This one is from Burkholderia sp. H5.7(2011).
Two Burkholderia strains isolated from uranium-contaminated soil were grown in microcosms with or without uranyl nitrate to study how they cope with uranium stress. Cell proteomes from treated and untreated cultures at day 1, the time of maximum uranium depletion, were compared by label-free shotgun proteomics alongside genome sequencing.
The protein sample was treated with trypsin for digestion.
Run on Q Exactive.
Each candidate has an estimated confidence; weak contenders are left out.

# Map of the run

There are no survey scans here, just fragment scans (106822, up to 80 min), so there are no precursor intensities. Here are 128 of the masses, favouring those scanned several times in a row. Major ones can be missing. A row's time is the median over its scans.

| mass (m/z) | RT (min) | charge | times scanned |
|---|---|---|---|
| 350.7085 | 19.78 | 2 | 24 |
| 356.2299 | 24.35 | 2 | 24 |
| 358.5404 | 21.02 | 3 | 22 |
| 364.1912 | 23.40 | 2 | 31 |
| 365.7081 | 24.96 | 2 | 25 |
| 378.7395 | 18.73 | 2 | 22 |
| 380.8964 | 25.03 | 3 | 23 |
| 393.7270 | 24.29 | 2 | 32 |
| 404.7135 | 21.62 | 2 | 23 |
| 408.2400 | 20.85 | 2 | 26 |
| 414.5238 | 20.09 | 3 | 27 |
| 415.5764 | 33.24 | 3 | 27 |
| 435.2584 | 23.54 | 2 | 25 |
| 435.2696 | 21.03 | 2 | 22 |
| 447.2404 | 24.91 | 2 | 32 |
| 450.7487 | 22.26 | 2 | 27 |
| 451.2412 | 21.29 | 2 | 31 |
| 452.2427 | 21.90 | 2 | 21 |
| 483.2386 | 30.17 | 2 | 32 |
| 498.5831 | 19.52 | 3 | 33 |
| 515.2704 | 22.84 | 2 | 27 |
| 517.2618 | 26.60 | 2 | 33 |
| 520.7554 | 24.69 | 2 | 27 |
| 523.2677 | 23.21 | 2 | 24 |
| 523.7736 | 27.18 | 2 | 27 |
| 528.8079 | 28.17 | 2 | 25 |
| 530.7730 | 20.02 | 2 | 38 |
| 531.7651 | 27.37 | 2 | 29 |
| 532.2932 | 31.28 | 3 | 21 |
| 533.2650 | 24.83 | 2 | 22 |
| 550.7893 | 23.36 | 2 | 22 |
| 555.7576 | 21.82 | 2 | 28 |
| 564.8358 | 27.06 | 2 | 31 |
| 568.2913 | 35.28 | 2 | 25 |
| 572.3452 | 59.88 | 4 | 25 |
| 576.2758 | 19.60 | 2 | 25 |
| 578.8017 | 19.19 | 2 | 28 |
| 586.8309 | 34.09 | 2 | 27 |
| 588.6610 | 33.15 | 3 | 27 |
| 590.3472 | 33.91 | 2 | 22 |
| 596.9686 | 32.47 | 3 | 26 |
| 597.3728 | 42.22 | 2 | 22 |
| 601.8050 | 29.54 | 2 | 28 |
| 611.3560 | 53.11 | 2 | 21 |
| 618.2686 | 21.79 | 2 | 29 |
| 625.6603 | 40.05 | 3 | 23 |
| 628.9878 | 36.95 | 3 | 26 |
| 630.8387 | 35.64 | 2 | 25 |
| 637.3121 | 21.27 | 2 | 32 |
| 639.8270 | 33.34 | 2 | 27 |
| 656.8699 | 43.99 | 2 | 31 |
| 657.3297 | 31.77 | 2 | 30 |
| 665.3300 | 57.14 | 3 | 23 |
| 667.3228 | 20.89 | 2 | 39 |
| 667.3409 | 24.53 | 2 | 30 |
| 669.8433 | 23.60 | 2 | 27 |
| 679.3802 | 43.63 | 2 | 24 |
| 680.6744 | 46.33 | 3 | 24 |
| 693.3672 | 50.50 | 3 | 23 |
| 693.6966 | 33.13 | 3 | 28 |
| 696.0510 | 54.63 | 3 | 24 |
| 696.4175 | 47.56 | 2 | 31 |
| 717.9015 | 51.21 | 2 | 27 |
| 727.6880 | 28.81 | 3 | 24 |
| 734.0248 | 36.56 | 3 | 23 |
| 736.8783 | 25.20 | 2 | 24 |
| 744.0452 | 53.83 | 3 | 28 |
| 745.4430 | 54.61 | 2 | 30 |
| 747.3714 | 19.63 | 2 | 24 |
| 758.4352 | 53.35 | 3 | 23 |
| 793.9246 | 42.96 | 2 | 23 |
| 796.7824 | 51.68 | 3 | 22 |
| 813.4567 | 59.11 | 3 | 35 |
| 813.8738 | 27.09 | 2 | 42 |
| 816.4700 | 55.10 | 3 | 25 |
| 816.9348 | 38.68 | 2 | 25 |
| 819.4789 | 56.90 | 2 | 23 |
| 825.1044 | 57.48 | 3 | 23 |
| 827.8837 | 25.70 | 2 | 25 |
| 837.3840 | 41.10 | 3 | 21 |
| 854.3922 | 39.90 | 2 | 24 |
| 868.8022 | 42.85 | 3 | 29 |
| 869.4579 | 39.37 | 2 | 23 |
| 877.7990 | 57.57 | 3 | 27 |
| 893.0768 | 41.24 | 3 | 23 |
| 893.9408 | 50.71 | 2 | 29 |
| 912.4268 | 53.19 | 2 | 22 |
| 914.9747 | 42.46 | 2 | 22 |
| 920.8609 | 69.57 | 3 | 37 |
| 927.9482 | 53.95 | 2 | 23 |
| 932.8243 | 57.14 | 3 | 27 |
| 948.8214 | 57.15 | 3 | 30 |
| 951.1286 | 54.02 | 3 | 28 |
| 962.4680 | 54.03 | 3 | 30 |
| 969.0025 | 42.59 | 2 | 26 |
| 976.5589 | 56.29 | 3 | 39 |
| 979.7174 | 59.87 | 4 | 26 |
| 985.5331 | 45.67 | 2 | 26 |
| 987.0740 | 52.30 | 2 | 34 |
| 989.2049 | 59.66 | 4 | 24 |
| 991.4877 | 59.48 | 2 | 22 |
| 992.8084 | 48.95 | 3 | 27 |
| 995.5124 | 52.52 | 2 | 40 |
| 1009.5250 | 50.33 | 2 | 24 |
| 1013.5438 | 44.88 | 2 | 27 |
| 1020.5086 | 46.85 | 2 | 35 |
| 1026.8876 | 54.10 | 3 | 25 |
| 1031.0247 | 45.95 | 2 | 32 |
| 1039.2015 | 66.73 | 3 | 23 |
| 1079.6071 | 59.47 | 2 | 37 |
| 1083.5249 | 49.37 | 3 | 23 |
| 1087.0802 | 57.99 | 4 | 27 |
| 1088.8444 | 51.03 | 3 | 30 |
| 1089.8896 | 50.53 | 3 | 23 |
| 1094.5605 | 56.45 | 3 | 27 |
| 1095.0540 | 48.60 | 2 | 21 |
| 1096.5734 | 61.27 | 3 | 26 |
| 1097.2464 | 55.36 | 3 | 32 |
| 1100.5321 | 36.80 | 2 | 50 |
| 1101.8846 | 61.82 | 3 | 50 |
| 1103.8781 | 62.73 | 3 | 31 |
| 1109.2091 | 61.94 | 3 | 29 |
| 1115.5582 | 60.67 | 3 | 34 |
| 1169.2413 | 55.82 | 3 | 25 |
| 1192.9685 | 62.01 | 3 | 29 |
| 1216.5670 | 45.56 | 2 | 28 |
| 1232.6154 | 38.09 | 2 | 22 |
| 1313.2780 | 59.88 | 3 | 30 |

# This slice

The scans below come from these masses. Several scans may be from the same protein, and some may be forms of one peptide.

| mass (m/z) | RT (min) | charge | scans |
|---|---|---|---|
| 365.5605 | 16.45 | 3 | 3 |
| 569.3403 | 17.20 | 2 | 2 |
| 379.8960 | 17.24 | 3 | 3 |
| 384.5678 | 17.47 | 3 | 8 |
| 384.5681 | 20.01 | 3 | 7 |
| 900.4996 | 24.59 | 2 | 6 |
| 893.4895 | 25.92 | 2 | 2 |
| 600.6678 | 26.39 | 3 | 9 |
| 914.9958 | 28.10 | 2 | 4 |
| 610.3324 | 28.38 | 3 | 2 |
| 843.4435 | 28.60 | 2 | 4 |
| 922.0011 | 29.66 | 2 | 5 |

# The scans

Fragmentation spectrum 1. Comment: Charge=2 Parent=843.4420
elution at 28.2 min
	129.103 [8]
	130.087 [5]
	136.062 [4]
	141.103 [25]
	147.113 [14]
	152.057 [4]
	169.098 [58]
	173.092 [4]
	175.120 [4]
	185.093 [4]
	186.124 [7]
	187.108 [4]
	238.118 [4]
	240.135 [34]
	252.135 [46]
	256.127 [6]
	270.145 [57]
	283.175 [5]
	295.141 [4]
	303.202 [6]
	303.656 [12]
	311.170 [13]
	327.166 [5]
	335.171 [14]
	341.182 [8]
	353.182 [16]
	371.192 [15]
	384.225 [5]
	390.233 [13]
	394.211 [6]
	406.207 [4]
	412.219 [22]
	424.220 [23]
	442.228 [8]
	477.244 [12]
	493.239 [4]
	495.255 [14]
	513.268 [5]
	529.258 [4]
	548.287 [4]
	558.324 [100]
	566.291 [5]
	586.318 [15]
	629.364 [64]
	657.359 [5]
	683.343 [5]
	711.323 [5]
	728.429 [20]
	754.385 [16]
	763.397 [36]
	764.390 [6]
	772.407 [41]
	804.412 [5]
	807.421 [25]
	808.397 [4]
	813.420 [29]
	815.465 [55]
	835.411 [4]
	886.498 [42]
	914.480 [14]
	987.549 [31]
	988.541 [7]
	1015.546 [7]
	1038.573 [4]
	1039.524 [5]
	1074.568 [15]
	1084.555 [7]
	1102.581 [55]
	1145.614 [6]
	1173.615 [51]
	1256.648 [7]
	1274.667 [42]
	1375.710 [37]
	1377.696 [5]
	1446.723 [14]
Proposed sequence: AAPATTAS(fo)TASVAPASGVK
Estimated probability: 80%
Next best: AAPATTAST(fo)ASVAPASGVK, probability 10%
From: Histone H1 (hctB, A0A1Z3YNU5, Burkholderia cepacia)
Peak identities (best match):
* 558.324 = y6
* 629.364 = y7
* 169.098 = int(AP)
* 270.145 = int(PAT)
* 1102.581 = y12
* 815.465 = y9
* 1173.615 = y13
* 252.135 = int(PAT-H2O)
* 1274.667 = y14
* 886.498 = y10
* 772.407 = y17^2
* 1375.710 = y15
* 763.397 = y17-H2O^2
* 240.135 = b3
* 987.549 = y11
* 141.103 = int(AP-CO)
* 412.219 = b5
* 728.429 = y8
* 371.192 = int(PATT)
* 147.113 = y1
* 495.255 = b6-H2O
* 311.170 = b4
* 390.233 = y4
* 129.103 = y1-H2O
* 442.228 = int(PATTA)
* 341.182 = int(APAT)
* 1256.648 = y14-H2O
* 1084.555 = y12-H2O
* 394.211 = b5-H2O
* 303.202 = y3
* 384.225 = a5
* 283.175 = a4
* 327.166 = int(APAS)
* 513.268 = b6
* 130.087 = y1-NH3
* 566.291 = b7-H2O
* 187.108 = int(SV)
* 173.092 = int(AT)

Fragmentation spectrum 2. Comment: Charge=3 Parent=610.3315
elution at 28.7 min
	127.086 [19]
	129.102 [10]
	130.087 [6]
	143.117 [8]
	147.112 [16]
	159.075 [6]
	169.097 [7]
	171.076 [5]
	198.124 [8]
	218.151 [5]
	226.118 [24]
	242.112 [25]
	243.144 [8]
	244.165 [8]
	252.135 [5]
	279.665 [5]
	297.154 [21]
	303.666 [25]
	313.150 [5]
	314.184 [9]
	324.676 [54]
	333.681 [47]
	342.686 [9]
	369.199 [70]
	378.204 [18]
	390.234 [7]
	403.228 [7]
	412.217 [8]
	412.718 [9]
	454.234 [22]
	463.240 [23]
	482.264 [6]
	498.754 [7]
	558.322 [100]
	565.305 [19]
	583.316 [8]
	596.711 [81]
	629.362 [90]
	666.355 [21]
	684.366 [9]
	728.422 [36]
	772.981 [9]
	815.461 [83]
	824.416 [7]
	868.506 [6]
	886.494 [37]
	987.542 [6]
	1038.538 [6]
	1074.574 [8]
Proposed sequence: (carb)-KAAPATTASTASVAPASGVK
Estimated probability: 70%
Next best: K(carb)AAPATTASTASVAPASGVK, probability 20%
From: Histone H1 (hctB, A0A1Z3YNU5, Burkholderia cepacia)
Peak identities (best match):
* 558.322 = y6
* 629.362 = y7
* 815.461 = y9
* 369.199 = b8-H2O^2
* 333.681 = b7-H2O^2
* 886.494 = y10
* 728.422 = y8
* 226.118 = b2-NH3
* 463.240 = b10-H2O^2
* 666.355 = b7-H2O
* 297.154 = b3-NH3
* 565.305 = b6-H2O
* 378.204 = b8^2
* 147.112 = y1
* 129.102 = y1-H2O
* 684.366 = b7
* 314.184 = b3
* 342.686 = b7^2
* 412.718 = b9-H2O^2
* 412.217 = int(PASGV)
* 1074.574 = y12
* 583.316 = b6
* 243.144 = b2
* 169.097 = int(AP)
* 824.416 = b9-H2O
* 390.234 = y4
* 498.754 = b11-H2O^2
* 987.542 = y11
* 130.087 = y1-NH3
* 159.075 = int(AS)
* 482.264 = b5
* 279.665 = y6^2
* 313.150 = int(PASG)

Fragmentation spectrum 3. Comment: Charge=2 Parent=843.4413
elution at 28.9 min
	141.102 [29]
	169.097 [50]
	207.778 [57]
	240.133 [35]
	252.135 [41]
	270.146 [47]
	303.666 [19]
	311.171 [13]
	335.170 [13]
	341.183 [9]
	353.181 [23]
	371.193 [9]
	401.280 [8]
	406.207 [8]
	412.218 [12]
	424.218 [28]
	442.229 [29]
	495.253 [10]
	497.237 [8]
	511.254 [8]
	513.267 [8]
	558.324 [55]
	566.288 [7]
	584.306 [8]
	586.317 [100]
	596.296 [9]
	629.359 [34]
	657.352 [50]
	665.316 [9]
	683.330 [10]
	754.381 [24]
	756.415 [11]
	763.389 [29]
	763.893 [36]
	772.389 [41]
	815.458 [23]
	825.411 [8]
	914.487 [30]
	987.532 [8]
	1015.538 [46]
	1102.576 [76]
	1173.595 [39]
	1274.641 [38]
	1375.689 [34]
Proposed sequence: AAPATTASTASVAPAS(fo)GVK
Estimated probability: 60%
Next best: AAPATTASTAS(fo)VAPASGVK, probability 10%; AAPATTAST(fo)ASVAPASGVK, probability 5%
From: Histone H1 (hctB, A0A1Z3YNU5, Burkholderia cepacia), if the peptide is right
Peak identities (best match):
* 586.317 = y6
* 1102.576 = y12
* 169.097 = int(AP)
* 657.352 = y7
* 270.146 = int(PAT)
* 1015.538 = y11
* 252.135 = int(PAT-H2O)
* 772.389 = b9
* 1173.595 = y13
* 1274.641 = y14
* 763.893 = y17-NH3^2
* 240.133 = b3
* 1375.689 = y15
* 914.487 = y10
* 763.389 = y17-H2O^2
* 141.102 = int(AP-CO)
* 442.229 = int(PATTA)
* 754.381 = b9-H2O
* 311.171 = b4
* 412.218 = b5
* 756.415 = y8
* 495.253 = b6-H2O
* 371.193 = int(PATT)
* 341.183 = int(APAT)
* 513.267 = b6
* 825.411 = b10-H2O
* 584.306 = b7
* 566.288 = b7-H2O

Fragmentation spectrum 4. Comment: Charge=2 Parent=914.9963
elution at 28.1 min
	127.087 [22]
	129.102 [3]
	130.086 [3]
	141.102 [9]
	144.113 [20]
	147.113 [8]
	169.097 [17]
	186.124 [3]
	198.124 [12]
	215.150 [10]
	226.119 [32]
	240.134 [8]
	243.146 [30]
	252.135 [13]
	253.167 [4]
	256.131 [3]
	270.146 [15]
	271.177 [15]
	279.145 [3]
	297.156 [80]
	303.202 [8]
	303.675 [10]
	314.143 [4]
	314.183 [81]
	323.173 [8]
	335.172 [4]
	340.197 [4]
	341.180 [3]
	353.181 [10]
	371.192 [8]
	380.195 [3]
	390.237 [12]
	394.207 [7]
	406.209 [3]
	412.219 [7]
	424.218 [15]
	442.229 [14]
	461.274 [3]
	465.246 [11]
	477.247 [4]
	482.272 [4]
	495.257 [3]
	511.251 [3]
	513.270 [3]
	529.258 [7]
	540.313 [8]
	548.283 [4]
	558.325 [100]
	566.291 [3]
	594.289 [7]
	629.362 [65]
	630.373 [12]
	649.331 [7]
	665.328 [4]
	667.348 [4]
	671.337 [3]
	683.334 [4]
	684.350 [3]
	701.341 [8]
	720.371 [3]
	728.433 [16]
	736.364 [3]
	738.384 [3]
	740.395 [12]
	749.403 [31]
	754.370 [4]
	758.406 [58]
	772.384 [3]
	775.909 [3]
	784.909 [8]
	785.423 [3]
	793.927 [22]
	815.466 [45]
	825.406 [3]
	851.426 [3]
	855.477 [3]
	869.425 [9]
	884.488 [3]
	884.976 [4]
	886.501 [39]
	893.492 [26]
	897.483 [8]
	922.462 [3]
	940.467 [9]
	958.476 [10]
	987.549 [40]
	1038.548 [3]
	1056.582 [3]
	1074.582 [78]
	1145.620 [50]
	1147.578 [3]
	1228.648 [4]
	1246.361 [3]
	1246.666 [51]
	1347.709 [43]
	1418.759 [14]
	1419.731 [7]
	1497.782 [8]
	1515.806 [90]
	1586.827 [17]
Proposed sequence: K(carb)AAPATTASTASVAPASGVK
Estimated probability: 90%
From: Histone H1 (hctB, A0A1Z3YNU5, Burkholderia cepacia)
Peak identities:
* 558.325 = y6
* 1515.806 = y17
* 314.183 = b3
* 297.156 = b3-NH3
* 1074.582 = y12
* 629.362 = y7
* 758.406 = y17^2
* 1246.666 = y14
* 1145.620 = y13
* 815.466 = y9
* 1347.709 = y15
* 987.549 = y11
* 886.501 = y10
* 226.119 = b2-NH3
* 749.403 = y17-H2O^2
* 243.146 = b2
* 793.927 = y18^2
* 144.113 = a1
* 169.097 = int(AP)
* 728.433 = y8
* 270.146 = int(PAT)
* 442.229 = int(PATTA)
* 1418.759 = y16
* 252.135 = int(PAT-H2O)
* 390.237 = y4
* 465.246 = b5-NH3
* 215.150 = a2
* 141.102 = int(AP-CO)
* 371.192 = int(PATT)
* 540.313 = y6-H2O
* 147.113 = y1
* 303.202 = y3
* 240.134 = int(AAP)
* 1497.782 = y17-H2O
* 412.219 = int(PASGV)
* 394.207 = b4-NH3
* 1228.648 = y14-H2O
* 667.348 = b7-NH3
* 482.272 = b5
* 461.274 = y5
* 738.384 = b8-NH3
* 129.102 = y1-H2O
* 566.291 = b6-NH3
* 825.406 = b9-NH3
* 130.086 = y1-NH3
* 256.131 = int(PAS)

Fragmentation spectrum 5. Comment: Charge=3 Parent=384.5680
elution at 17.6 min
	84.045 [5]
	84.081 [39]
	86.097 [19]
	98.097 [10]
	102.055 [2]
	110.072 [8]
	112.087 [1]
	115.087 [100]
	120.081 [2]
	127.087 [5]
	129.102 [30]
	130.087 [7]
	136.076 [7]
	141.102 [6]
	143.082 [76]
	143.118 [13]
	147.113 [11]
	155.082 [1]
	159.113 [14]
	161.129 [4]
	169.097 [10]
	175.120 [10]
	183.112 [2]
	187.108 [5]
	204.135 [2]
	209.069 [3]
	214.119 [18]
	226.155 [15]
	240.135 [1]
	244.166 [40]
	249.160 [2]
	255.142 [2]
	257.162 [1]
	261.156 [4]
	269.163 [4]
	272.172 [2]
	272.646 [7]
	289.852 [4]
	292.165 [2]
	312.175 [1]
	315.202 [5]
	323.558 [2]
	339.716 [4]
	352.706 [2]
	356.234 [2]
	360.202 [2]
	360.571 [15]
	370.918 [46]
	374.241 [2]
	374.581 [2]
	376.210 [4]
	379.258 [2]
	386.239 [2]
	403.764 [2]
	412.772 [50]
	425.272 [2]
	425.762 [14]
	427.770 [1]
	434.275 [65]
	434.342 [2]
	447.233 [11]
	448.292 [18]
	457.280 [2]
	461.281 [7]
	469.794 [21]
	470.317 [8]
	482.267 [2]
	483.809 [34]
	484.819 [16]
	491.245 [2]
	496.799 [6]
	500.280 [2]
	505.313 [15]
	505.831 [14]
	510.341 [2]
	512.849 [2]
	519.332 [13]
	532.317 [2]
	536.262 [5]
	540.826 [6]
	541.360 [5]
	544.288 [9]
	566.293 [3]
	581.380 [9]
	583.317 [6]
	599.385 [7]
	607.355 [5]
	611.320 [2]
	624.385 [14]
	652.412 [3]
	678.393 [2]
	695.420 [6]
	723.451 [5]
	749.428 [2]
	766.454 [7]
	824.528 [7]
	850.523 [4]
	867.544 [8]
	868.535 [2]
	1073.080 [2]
Proposed sequence: AAAPAKK(cam)AAAPK
Estimated probability: 55%
Next best: AAAPAK(cam)KAAAPK, probability 15%
From: Histone H1 (hctB, A0A1Z3YNU5, Burkholderia cepacia), if the peptide is right
Peak identities (best match):
* 115.087 = a2
* 143.082 = b2
* 244.166 = y2
* 84.081 = immonium K-NH3
* 129.102 = y1-H2O
* 469.794 = y9^2
* 214.119 = b3
* 226.155 = y2-H2O
* 505.313 = y10^2
* 624.385 = int(PAKK(cam)AA)
* 147.113 = y1
* 766.454 = b8
* 130.087 = y1-NH3
* 461.281 = y9-NH3^2
* 496.799 = y10-NH3^2
* 695.420 = b7
* 540.826 = y11^2
* 315.202 = y3
* 678.393 = b7-NH3
* 386.239 = y4
* 532.317 = y11-NH3^2
* 749.428 = b8-NH3
* 457.280 = y5
* 240.135 = int(AAP)

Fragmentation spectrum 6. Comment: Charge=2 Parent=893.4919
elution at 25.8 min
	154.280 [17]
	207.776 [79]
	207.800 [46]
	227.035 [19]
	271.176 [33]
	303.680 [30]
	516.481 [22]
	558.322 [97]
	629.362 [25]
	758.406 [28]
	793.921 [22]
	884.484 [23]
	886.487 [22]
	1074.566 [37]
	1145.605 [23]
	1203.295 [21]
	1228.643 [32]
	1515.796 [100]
Against scan 4, the neutral mass is about 43.01 Da lighter. The peaks in common include that scan's y6, y7, y10, y12, y13, y17, y17^2 and y18^2. Shifted by that mass: that scan's b3 to 271.176.
Proposed sequence: KAAPATTASTASVAPASGVK
Estimated probability: 90%
From: Histone H1 (hctB, A0A1Z3YNU5, Burkholderia cepacia)
Peak identities:
* 1515.796 = y17
* 558.322 = y6
* 1074.566 = y12
* 271.176 = b3
* 1228.643 = b14
* 758.406 = y17^2
* 629.362 = y7
* 1145.605 = y13
* 884.484 = parent-H2O^2
* 886.487 = y10
* 793.921 = y18^2

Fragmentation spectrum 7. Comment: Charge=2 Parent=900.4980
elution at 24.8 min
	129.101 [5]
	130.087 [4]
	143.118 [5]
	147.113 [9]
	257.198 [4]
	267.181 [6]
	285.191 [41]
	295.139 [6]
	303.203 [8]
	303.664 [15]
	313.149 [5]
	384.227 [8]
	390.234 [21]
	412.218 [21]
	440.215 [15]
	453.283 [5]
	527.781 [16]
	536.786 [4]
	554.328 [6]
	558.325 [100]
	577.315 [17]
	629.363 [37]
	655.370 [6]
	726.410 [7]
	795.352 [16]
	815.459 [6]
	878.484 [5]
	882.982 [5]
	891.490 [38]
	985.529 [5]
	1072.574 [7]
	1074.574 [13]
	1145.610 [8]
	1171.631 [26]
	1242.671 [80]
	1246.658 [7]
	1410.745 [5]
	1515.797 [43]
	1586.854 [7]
Against scan 6, the neutral mass is about 14.01 Da heavier. The peaks in common include scan 6's y6, y7, y12, y13 and y17. Shifted by that mass: scan 6's b3 to 285.191, b14 to 1242.671.
Proposed sequence: K(me)AAPATTASTASVAPASGVK
Estimated probability: 85%
From: Histone H1 (hctB, A0A1Z3YNU5, Burkholderia cepacia)
Peak identities:
* 558.325 = y6
* 1242.671 = b14
* 1515.797 = y17
* 285.191 = b3
* 891.490 = parent-H2O^2
* 629.363 = y7
* 1171.631 = b13
* 390.234 = y4
* 412.218 = int(PASGV)
* 577.315 = b13-H2O^2
* 527.781 = b12-H2O^2
* 1074.574 = y12
* 147.113 = y1
* 1145.610 = y13
* 303.203 = y3
* 1072.574 = b12
* 1246.658 = y14
* 726.410 = b8
* 1586.854 = y18
* 554.328 = b6
* 267.181 = b3-H2O
* 815.459 = y9
* 655.370 = b7
* 313.149 = int(PASG)
* 985.529 = b11
* 1410.745 = b16
* 453.283 = b5
* 129.101 = y1-H2O
* 257.198 = a3
* 536.786 = b12^2
* 130.087 = y1-NH3

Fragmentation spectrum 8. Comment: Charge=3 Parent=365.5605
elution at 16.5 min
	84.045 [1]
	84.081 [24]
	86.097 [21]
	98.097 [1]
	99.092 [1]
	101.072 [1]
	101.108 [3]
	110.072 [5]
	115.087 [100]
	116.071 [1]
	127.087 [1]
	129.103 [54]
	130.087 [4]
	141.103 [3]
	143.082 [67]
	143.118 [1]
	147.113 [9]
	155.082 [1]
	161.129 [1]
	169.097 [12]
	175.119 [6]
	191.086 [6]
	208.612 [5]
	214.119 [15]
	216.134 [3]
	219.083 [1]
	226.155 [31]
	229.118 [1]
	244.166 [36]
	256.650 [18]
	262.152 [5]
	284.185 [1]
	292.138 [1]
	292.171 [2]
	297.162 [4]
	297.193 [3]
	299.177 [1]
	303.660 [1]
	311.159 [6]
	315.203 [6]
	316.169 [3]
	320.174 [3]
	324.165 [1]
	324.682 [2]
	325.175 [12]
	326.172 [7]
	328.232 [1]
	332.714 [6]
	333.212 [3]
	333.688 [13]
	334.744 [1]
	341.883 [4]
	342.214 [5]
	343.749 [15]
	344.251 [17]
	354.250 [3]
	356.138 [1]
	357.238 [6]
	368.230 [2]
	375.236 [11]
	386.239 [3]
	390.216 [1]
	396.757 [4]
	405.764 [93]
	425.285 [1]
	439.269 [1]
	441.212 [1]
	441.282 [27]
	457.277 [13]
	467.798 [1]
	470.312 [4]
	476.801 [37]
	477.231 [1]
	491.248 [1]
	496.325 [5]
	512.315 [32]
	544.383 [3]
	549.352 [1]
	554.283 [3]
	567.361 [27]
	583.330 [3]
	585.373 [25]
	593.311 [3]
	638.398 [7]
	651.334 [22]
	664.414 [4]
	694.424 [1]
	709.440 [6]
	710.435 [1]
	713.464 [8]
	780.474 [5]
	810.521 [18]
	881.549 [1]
Proposed sequence: AAAPAKKAAAPK
Estimated probability: 90%
Next best: AAAAPKKAAAPK, probability 10%
From: Histone H1 (hctB, A0A1Z3YNU5, Burkholderia cepacia)
Peak identities (best match):
* 115.087 = a2
* 143.082 = b2
* 129.103 = y1-H2O
* 476.801 = y10^2
* 244.166 = y2
* 512.315 = y11^2
* 226.155 = y2-H2O
* 441.282 = y9^2
* 567.361 = int(PAKKAA)
* 585.373 = y6
* 84.081 = immonium K-NH3
* 214.119 = b3
* 457.277 = y5
* 169.097 = int(AP)
* 147.113 = y1
* 713.464 = y7
* 638.398 = b7
* 709.440 = b8
* 315.203 = y3
* 357.238 = y7^2
* 342.214 = int(KAAA)
* 496.325 = int(PAKKA)
* 780.474 = b9
* 341.883 = y11^3
* 130.087 = y1-NH3
* 386.239 = y4
* 141.103 = int(AP-CO)
* 101.108 = immonium K
* 297.193 = y3-H2O
* 368.230 = y4-H2O
* 425.285 = int(PAKK)
* 881.549 = y9
* 328.232 = int(AKK)

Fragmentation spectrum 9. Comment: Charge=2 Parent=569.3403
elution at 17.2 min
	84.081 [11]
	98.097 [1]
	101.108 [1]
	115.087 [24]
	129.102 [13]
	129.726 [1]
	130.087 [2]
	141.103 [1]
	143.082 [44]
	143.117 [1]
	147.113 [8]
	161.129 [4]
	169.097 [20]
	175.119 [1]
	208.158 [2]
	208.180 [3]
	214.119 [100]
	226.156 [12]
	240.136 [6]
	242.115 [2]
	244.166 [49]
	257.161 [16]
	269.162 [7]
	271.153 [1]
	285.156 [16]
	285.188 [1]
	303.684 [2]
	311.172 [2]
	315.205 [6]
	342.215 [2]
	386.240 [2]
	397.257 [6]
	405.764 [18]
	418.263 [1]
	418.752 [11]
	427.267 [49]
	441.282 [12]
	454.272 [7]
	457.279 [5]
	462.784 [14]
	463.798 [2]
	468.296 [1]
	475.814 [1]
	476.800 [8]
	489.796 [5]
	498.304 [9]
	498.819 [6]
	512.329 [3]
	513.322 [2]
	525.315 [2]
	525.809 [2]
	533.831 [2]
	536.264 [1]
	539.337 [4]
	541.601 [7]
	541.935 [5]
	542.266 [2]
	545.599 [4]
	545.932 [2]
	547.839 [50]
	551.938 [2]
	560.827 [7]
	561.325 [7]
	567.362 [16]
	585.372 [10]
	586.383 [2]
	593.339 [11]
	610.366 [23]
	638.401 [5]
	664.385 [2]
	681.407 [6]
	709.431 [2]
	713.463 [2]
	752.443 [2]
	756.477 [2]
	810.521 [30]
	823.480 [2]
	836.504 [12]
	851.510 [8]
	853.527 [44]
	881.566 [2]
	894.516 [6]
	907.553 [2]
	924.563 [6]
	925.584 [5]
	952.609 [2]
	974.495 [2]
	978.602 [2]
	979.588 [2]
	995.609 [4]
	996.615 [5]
Compared with scan 8, this peptide measures about 43.01 Da heavier. The peaks in common include scan 8's b2, b3, y1, y2, y3, y4, y5 and y6. Shifted by that mass: that scan's b7 to 681.407, b8 to 752.443, b9 to 823.480, y7 to 756.477, y9 to 924.563.
Proposed sequence: AAAPAK(carb)KAAAPK
Estimated probability: 80%
From: Histone H1 (hctB, A0A1Z3YNU5, Burkholderia cepacia), if the peptide is right
Peak identities:
* 214.119 = b3
* 244.166 = y2
* 143.082 = b2
* 115.087 = a2
* 610.366 = int(PAK(carb)KAA)
* 462.784 = y9^2
* 129.102 = y1-H2O
* 226.156 = y2-H2O
* 84.081 = immonium K-NH3
* 585.372 = y6
* 498.304 = y10^2
* 147.113 = y1
* 454.272 = y9-NH3^2
* 561.325 = parent-NH3^2 13C
* 560.827 = parent-NH3^2
* 315.205 = y3
* 240.136 = int(AAP)
* 894.516 = b10
* 924.563 = y9
* 681.407 = b7
* 457.279 = y5
* 489.796 = y10-NH3^2
* 995.609 = y10
* 130.087 = y1-NH3
* 752.443 = b8
* 756.477 = y7
* 664.385 = b7-NH3
* 342.215 = int(KAAA)
* 525.315 = y11-NH3^2
* 311.172 = b4
* 386.240 = y4
* 823.480 = b9
* 468.296 = int(PAK(carb)K)
* 101.108 = immonium K

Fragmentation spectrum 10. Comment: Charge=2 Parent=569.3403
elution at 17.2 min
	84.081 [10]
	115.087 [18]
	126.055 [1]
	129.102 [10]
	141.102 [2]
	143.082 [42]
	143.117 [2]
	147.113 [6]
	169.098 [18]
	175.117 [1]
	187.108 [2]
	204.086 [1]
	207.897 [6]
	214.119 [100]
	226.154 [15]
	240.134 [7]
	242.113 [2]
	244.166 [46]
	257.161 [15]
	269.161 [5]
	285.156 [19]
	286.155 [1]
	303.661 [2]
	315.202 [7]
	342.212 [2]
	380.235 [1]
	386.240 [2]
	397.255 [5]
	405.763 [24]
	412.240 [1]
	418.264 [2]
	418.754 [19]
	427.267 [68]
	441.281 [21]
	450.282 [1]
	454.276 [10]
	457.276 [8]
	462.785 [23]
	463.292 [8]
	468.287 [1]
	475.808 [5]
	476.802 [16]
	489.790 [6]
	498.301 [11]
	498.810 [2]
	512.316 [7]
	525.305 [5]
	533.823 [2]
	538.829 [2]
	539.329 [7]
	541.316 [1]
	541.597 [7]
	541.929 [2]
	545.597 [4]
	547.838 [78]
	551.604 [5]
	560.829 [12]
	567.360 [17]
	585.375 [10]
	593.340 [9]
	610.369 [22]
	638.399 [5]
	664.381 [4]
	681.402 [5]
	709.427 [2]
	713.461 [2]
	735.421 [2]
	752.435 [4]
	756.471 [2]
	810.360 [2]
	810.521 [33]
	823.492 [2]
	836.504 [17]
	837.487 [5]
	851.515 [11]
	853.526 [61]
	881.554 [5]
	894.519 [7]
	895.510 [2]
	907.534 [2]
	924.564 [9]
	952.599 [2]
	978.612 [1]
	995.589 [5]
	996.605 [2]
Proposed sequence: AAAAPK(carb)KAAAPK
Estimated probability: 75%
Peak identities:
* 214.119 = b3
* 427.267 = y8^2
* 853.526 = y8
* 244.166 = y2
* 143.082 = b2
* 462.785 = y9^2
* 610.369 = int(PK(carb)KAAA)
* 418.754 = y8-NH3^2
* 285.156 = b4
* 115.087 = a2
* 169.098 = int(AP)
* 836.504 = y8-NH3
* 257.161 = a4
* 226.154 = y2-H2O
* 560.829 = parent-NH3^2
* 498.301 = y10^2
* 84.081 = immonium K-NH3
* 129.102 = y1-H2O
* 585.375 = y6
* 454.276 = y9-NH3^2
* 924.564 = y9
* 457.276 = y5
* 240.134 = int(AAP)
* 894.519 = b10
* 315.202 = y3
* 539.329 = int(PK(carb)KAA)
* 147.113 = y1
* 489.790 = y10-NH3^2
* 269.161 = int(PK(carb))
* 681.402 = b7
* 397.255 = int(PK(carb)K)
* 525.305 = y11-NH3^2
* 995.589 = y10
* 752.435 = b8
* 664.381 = b7-NH3
* 533.823 = y11^2
* 907.534 = y9-NH3
* 386.240 = y4
* 735.421 = b8-NH3
* 342.212 = int(KAAA)
* 141.102 = int(AP-CO)
* 756.471 = y7
* 412.240 = b9^2

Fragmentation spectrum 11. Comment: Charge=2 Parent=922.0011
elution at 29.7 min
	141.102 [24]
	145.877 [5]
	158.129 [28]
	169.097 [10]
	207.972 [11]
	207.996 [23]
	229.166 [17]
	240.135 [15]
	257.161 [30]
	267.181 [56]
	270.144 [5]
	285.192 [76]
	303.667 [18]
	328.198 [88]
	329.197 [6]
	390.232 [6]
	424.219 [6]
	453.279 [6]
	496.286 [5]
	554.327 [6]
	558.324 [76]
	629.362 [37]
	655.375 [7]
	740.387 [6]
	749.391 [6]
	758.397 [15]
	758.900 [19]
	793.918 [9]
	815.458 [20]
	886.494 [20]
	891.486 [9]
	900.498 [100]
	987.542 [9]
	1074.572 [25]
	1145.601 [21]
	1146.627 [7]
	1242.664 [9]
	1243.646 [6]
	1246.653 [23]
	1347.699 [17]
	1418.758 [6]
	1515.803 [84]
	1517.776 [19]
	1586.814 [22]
Compared with scan 6, the neutral mass is about 57.02 Da heavier. Recurring here: scan 6's y6, y7, y10, y12, y13, y17, y17^2 and y18^2. Shifted by that mass: that scan's b3 to 328.198.
Proposed sequence: (cam)-KAAPATTASTASVAPASGVK
Estimated probability: 70%
From: Histone H1 (hctB, A0A1Z3YNU5, Burkholderia cepacia), if the peptide is right
Peak identities:
* 328.198 = b3
* 1515.803 = y17
* 285.192 = y3-H2O
* 558.324 = y6
* 629.362 = y7
* 257.161 = b2
* 158.129 = a1
* 1074.572 = y12
* 141.102 = int(AP-CO)
* 1246.653 = y14
* 1586.814 = y18
* 1145.601 = y13
* 815.458 = y9
* 886.494 = y10
* 758.900 = y17^2 13C
* 1347.699 = y15
* 229.166 = a2
* 240.135 = b2-NH3
* 758.397 = y17^2
* 169.097 = int(AP)
* 793.918 = y18^2
* 987.542 = y11
* 749.391 = y17-H2O^2
* 390.232 = y4
* 1418.758 = y16
* 496.286 = b5
* 270.144 = int(PAT)

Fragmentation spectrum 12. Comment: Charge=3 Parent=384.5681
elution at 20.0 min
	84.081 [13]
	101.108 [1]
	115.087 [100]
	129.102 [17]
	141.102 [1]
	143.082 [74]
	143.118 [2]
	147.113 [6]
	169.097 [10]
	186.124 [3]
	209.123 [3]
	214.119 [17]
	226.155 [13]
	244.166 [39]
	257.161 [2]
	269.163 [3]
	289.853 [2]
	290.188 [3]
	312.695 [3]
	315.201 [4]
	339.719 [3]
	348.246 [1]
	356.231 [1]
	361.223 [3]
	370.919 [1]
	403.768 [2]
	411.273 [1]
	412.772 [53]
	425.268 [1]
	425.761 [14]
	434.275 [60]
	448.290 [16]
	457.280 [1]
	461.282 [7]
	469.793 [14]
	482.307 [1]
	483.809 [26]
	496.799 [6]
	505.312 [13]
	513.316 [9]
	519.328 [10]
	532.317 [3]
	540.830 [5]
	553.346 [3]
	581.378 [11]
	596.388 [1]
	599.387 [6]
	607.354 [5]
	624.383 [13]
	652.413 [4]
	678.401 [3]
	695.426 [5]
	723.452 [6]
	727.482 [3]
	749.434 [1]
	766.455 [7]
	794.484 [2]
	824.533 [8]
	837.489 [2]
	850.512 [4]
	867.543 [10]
Proposed sequence: AAAPAKK(cam)AAAPK
Estimated probability: 50%
Next best: AAAPAK(cam)KAAAPK, probability 15%; AAAAPK(cam)KAAAPK, probability 10%
From: Histone H1 (hctB, A0A1Z3YNU5, Burkholderia cepacia), if the peptide is right
Peak identities (best match):
* 115.087 = a2
* 143.082 = b2
* 244.166 = y2
* 129.102 = y1-H2O
* 214.119 = b3
* 469.793 = y9^2
* 226.155 = y2-H2O
* 505.312 = y10^2
* 624.383 = int(PAKK(cam)AA)
* 84.081 = immonium K-NH3
* 169.097 = int(AP)
* 766.455 = b8
* 461.282 = y9-NH3^2
* 496.799 = y10-NH3^2
* 147.113 = y1
* 695.426 = b7
* 540.830 = y11^2
* 315.201 = y3
* 553.346 = int(PAKK(cam)A)
* 532.317 = y11-NH3^2
* 186.124 = a3
* 837.489 = b9
* 257.161 = int(K(cam)A)
* 141.102 = int(AP-CO)
* 457.280 = y5
* 749.434 = b8-NH3
* 482.307 = int(PAKK(cam))
* 101.108 = immonium K

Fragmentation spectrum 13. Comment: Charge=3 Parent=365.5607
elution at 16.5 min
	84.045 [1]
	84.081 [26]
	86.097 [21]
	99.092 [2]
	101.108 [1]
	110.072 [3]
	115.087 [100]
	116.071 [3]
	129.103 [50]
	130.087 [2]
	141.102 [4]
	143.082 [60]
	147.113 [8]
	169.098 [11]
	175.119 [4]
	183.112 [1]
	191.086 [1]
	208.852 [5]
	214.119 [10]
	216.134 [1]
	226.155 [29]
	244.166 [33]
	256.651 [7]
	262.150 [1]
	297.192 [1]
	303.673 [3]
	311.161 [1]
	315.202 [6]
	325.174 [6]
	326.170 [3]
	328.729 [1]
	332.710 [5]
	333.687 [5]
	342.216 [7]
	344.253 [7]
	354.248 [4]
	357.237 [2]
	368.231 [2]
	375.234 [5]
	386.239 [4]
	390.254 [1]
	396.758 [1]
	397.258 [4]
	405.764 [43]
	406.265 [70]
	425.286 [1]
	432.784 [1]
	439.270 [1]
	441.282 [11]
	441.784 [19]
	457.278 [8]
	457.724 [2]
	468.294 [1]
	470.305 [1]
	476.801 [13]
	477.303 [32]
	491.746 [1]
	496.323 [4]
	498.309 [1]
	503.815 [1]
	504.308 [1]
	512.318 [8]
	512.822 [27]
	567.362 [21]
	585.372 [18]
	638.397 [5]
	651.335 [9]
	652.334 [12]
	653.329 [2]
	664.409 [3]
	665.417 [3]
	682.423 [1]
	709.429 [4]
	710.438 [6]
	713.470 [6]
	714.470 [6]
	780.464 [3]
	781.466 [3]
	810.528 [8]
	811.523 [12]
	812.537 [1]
The same precursor as scan 8 and at about the same time. The peaks in common include scan 8's y4, y5, y6, y7, y7^2, y9^2, y10^2 and y11^2.
Proposed sequence: AAAPAKKAAAPK
Estimated probability: 95%
From: Histone H1 (hctB, A0A1Z3YNU5, Burkholderia cepacia)
Peak identities:
* 115.087 = a2
* 143.082 = b2
* 129.103 = y1-H2O
* 244.166 = y2
* 226.155 = y2-H2O
* 84.081 = immonium K-NH3
* 567.362 = int(PAKKAA)
* 585.372 = y6
* 476.801 = y10^2
* 441.282 = y9^2
* 214.119 = b3
* 147.113 = y1
* 512.318 = y11^2
* 457.278 = y5
* 342.216 = int(KAAA)
* 315.202 = y3
* 713.470 = y7
* 638.397 = b7
* 496.323 = int(PAKKA)
* 386.239 = y4
* 709.429 = b8
* 780.464 = b9
* 130.087 = y1-NH3
* 357.237 = y7^2
* 368.231 = y4-H2O
* 297.192 = y3-H2O
* 101.108 = immonium K
* 425.286 = int(PAKK)

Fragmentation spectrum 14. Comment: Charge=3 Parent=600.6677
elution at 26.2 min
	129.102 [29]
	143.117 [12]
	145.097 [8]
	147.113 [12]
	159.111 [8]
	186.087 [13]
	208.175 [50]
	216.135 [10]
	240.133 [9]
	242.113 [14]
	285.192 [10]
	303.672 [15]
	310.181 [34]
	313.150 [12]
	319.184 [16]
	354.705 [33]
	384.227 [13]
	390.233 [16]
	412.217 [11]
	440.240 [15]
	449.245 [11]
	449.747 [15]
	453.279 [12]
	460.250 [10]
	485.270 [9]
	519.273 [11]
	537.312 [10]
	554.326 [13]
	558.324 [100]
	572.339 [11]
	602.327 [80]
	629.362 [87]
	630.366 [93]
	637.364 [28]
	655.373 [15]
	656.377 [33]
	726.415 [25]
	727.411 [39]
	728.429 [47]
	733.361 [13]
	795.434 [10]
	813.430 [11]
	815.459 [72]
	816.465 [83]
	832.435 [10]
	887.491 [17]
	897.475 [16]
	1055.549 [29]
Same neutral mass as scan 7, in a different charge state. Shared peaks include that scan's b6, b7, b8, y1, y4, y6, y7 and y9.
Proposed sequence: K(me)AAPATTASTASVAPASGVK
Estimated probability: 85%
From: Histone H1 (hctB, A0A1Z3YNU5, Burkholderia cepacia)
Peak identities:
* 558.324 = y6
* 629.362 = y7
* 815.459 = y9
* 728.429 = y8
* 354.705 = b8-H2O^2
* 129.102 = y1-H2O
* 1055.549 = b12-NH3
* 637.364 = b7-H2O
* 726.415 = b8
* 897.475 = b10-NH3
* 390.233 = y4
* 319.184 = b7-H2O^2
* 655.373 = b7
* 554.326 = b6
* 453.279 = b5
* 147.113 = y1
* 313.150 = int(PASG)
* 412.217 = int(PASGV)
* 795.434 = b9-H2O
* 285.192 = b3
* 485.270 = y11-H2O^2
* 240.133 = int(AAP)

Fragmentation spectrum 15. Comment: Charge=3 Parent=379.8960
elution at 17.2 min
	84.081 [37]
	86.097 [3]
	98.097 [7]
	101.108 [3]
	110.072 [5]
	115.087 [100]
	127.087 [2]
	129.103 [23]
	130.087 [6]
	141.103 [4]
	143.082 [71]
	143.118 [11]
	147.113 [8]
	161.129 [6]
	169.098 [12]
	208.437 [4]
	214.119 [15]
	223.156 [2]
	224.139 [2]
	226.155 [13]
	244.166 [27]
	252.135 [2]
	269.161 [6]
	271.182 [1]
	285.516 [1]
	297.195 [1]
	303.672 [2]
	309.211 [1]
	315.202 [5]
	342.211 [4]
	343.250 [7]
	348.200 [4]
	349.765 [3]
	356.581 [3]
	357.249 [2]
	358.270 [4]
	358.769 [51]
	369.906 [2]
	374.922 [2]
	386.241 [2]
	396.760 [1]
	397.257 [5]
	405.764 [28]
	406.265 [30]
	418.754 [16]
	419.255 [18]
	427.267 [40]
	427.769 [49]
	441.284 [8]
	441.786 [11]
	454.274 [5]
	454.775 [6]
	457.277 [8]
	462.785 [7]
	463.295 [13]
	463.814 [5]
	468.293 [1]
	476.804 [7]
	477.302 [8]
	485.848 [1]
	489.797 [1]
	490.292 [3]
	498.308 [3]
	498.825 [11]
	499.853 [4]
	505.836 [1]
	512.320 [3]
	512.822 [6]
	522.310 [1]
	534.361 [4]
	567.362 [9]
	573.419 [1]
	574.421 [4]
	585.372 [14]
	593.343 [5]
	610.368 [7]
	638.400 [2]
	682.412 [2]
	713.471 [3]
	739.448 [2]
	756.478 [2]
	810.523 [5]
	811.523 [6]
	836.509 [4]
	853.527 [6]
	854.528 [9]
Compared with scan 13, the neutral mass is about 43.01 Da heavier. Recurring here: scan 13's b2, b3, y1, y2, y3, y4, y5 and y6. Shifted by that mass, divided by the ion's charge: that scan's y7 to 756.478, y9^2 to 462.785, y10^2 to 498.308.
Proposed sequence: AAAPAK(carb)KAAAPK
Estimated probability: 65%
Next best: AAAAPK(carb)KAAAPK, probability 25%
From: Histone H1 (hctB, A0A1Z3YNU5, Burkholderia cepacia), if the peptide is right
Peak identities (best match):
* 115.087 = a2
* 143.082 = b2
* 84.081 = immonium K-NH3
* 244.166 = y2
* 129.103 = y1-H2O
* 214.119 = b3
* 585.372 = y6
* 226.155 = y2-H2O
* 147.113 = y1
* 457.277 = y5
* 610.368 = int(PAK(carb)KAA)
* 462.785 = y9^2
* 130.087 = y1-NH3
* 454.274 = y9-NH3^2
* 315.202 = y3
* 498.308 = y10^2
* 101.108 = immonium K
* 756.478 = y7
* 386.241 = y4
* 739.448 = y7-NH3
* 489.797 = y10-NH3^2
* 468.293 = int(PAK(carb)K)
* 297.195 = y3-H2O

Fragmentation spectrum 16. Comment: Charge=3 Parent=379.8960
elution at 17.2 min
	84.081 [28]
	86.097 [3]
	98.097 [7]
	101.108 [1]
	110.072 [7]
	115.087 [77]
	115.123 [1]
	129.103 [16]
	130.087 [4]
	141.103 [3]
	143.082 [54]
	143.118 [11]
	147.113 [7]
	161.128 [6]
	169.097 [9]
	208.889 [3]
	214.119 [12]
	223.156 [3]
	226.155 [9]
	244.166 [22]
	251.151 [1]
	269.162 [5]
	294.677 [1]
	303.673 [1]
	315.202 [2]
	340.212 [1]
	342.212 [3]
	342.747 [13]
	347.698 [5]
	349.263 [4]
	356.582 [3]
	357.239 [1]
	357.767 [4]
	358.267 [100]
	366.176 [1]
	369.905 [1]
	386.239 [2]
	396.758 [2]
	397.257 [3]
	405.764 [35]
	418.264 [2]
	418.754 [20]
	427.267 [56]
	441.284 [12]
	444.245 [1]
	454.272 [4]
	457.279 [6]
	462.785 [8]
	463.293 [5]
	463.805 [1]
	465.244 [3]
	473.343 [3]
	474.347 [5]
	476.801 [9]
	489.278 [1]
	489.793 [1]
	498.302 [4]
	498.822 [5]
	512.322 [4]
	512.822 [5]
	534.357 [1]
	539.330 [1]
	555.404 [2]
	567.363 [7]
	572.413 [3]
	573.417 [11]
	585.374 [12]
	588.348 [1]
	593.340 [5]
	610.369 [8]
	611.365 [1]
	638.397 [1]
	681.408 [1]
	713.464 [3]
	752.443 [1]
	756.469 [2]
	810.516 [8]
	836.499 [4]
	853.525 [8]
Proposed sequence: AAAPAK(carb)KAAAPK
Estimated probability: 45%
Next best: AAAAPK(carb)KAAAPK, probability 25%
From: Histone H1 (hctB, A0A1Z3YNU5, Burkholderia cepacia), if the peptide is right
Peak identities (best match):
* 115.087 = a2
* 143.082 = b2
* 84.081 = immonium K-NH3
* 244.166 = y2
* 129.103 = y1-H2O
* 585.374 = y6
* 214.119 = b3
* 226.155 = y2-H2O
* 462.785 = y9^2
* 610.369 = int(PAK(carb)KAA)
* 147.113 = y1
* 457.279 = y5
* 454.272 = y9-NH3^2
* 130.087 = y1-NH3
* 498.302 = y10^2
* 342.212 = int(KAAA)
* 315.202 = y3
* 756.469 = y7
* 386.239 = y4
* 489.793 = y10-NH3^2
* 539.330 = int(PAK(carb)KA)
* 101.108 = immonium K
* 681.408 = b7
* 752.443 = b8

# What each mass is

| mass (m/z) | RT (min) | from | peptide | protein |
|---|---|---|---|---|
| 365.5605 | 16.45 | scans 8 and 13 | AAAPAKKAAAPK | hctB |
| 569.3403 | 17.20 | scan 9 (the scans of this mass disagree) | AAAPAK(carb)KAAAPK (uncertain) | hctB, if the peptide is right |
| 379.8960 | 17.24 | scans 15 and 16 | AAAPAK(carb)KAAAPK (uncertain) | hctB, if the peptide is right |
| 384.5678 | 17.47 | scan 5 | AAAPAKK(cam)AAAPK (uncertain) | hctB, if the peptide is right |
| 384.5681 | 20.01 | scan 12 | AAAPAKK(cam)AAAPK (only a guess) | hctB, if the peptide is right |
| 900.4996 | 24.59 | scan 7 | K(me)AAPATTASTASVAPASGVK | hctB |
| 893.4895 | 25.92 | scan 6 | KAAPATTASTASVAPASGVK | hctB |
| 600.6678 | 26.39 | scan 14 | K(me)AAPATTASTASVAPASGVK | hctB |
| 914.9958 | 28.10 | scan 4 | K(carb)AAPATTASTASVAPASGVK | hctB |
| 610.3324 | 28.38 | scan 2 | (carb)-KAAPATTASTASVAPASGVK (site uncertain) | hctB |
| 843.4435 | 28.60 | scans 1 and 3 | AAPATTAS(fo)TASVAPASGVK (site uncertain) | hctB |
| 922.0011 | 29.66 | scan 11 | (cam)-KAAPATTASTASVAPASGVK (uncertain) | hctB, if the peptide is right |

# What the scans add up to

- Scans 1, 2, 4, 6, 7, 8, 13 and 14: 3 peptides of Histone H1 (hctB, A0A1Z3YNU5, Burkholderia cepacia). These scans cover residues 169-180 and 186-205 of its 222 residues. Scans 3, 5, 9, 11, 12, 15 and 16 may belong here too.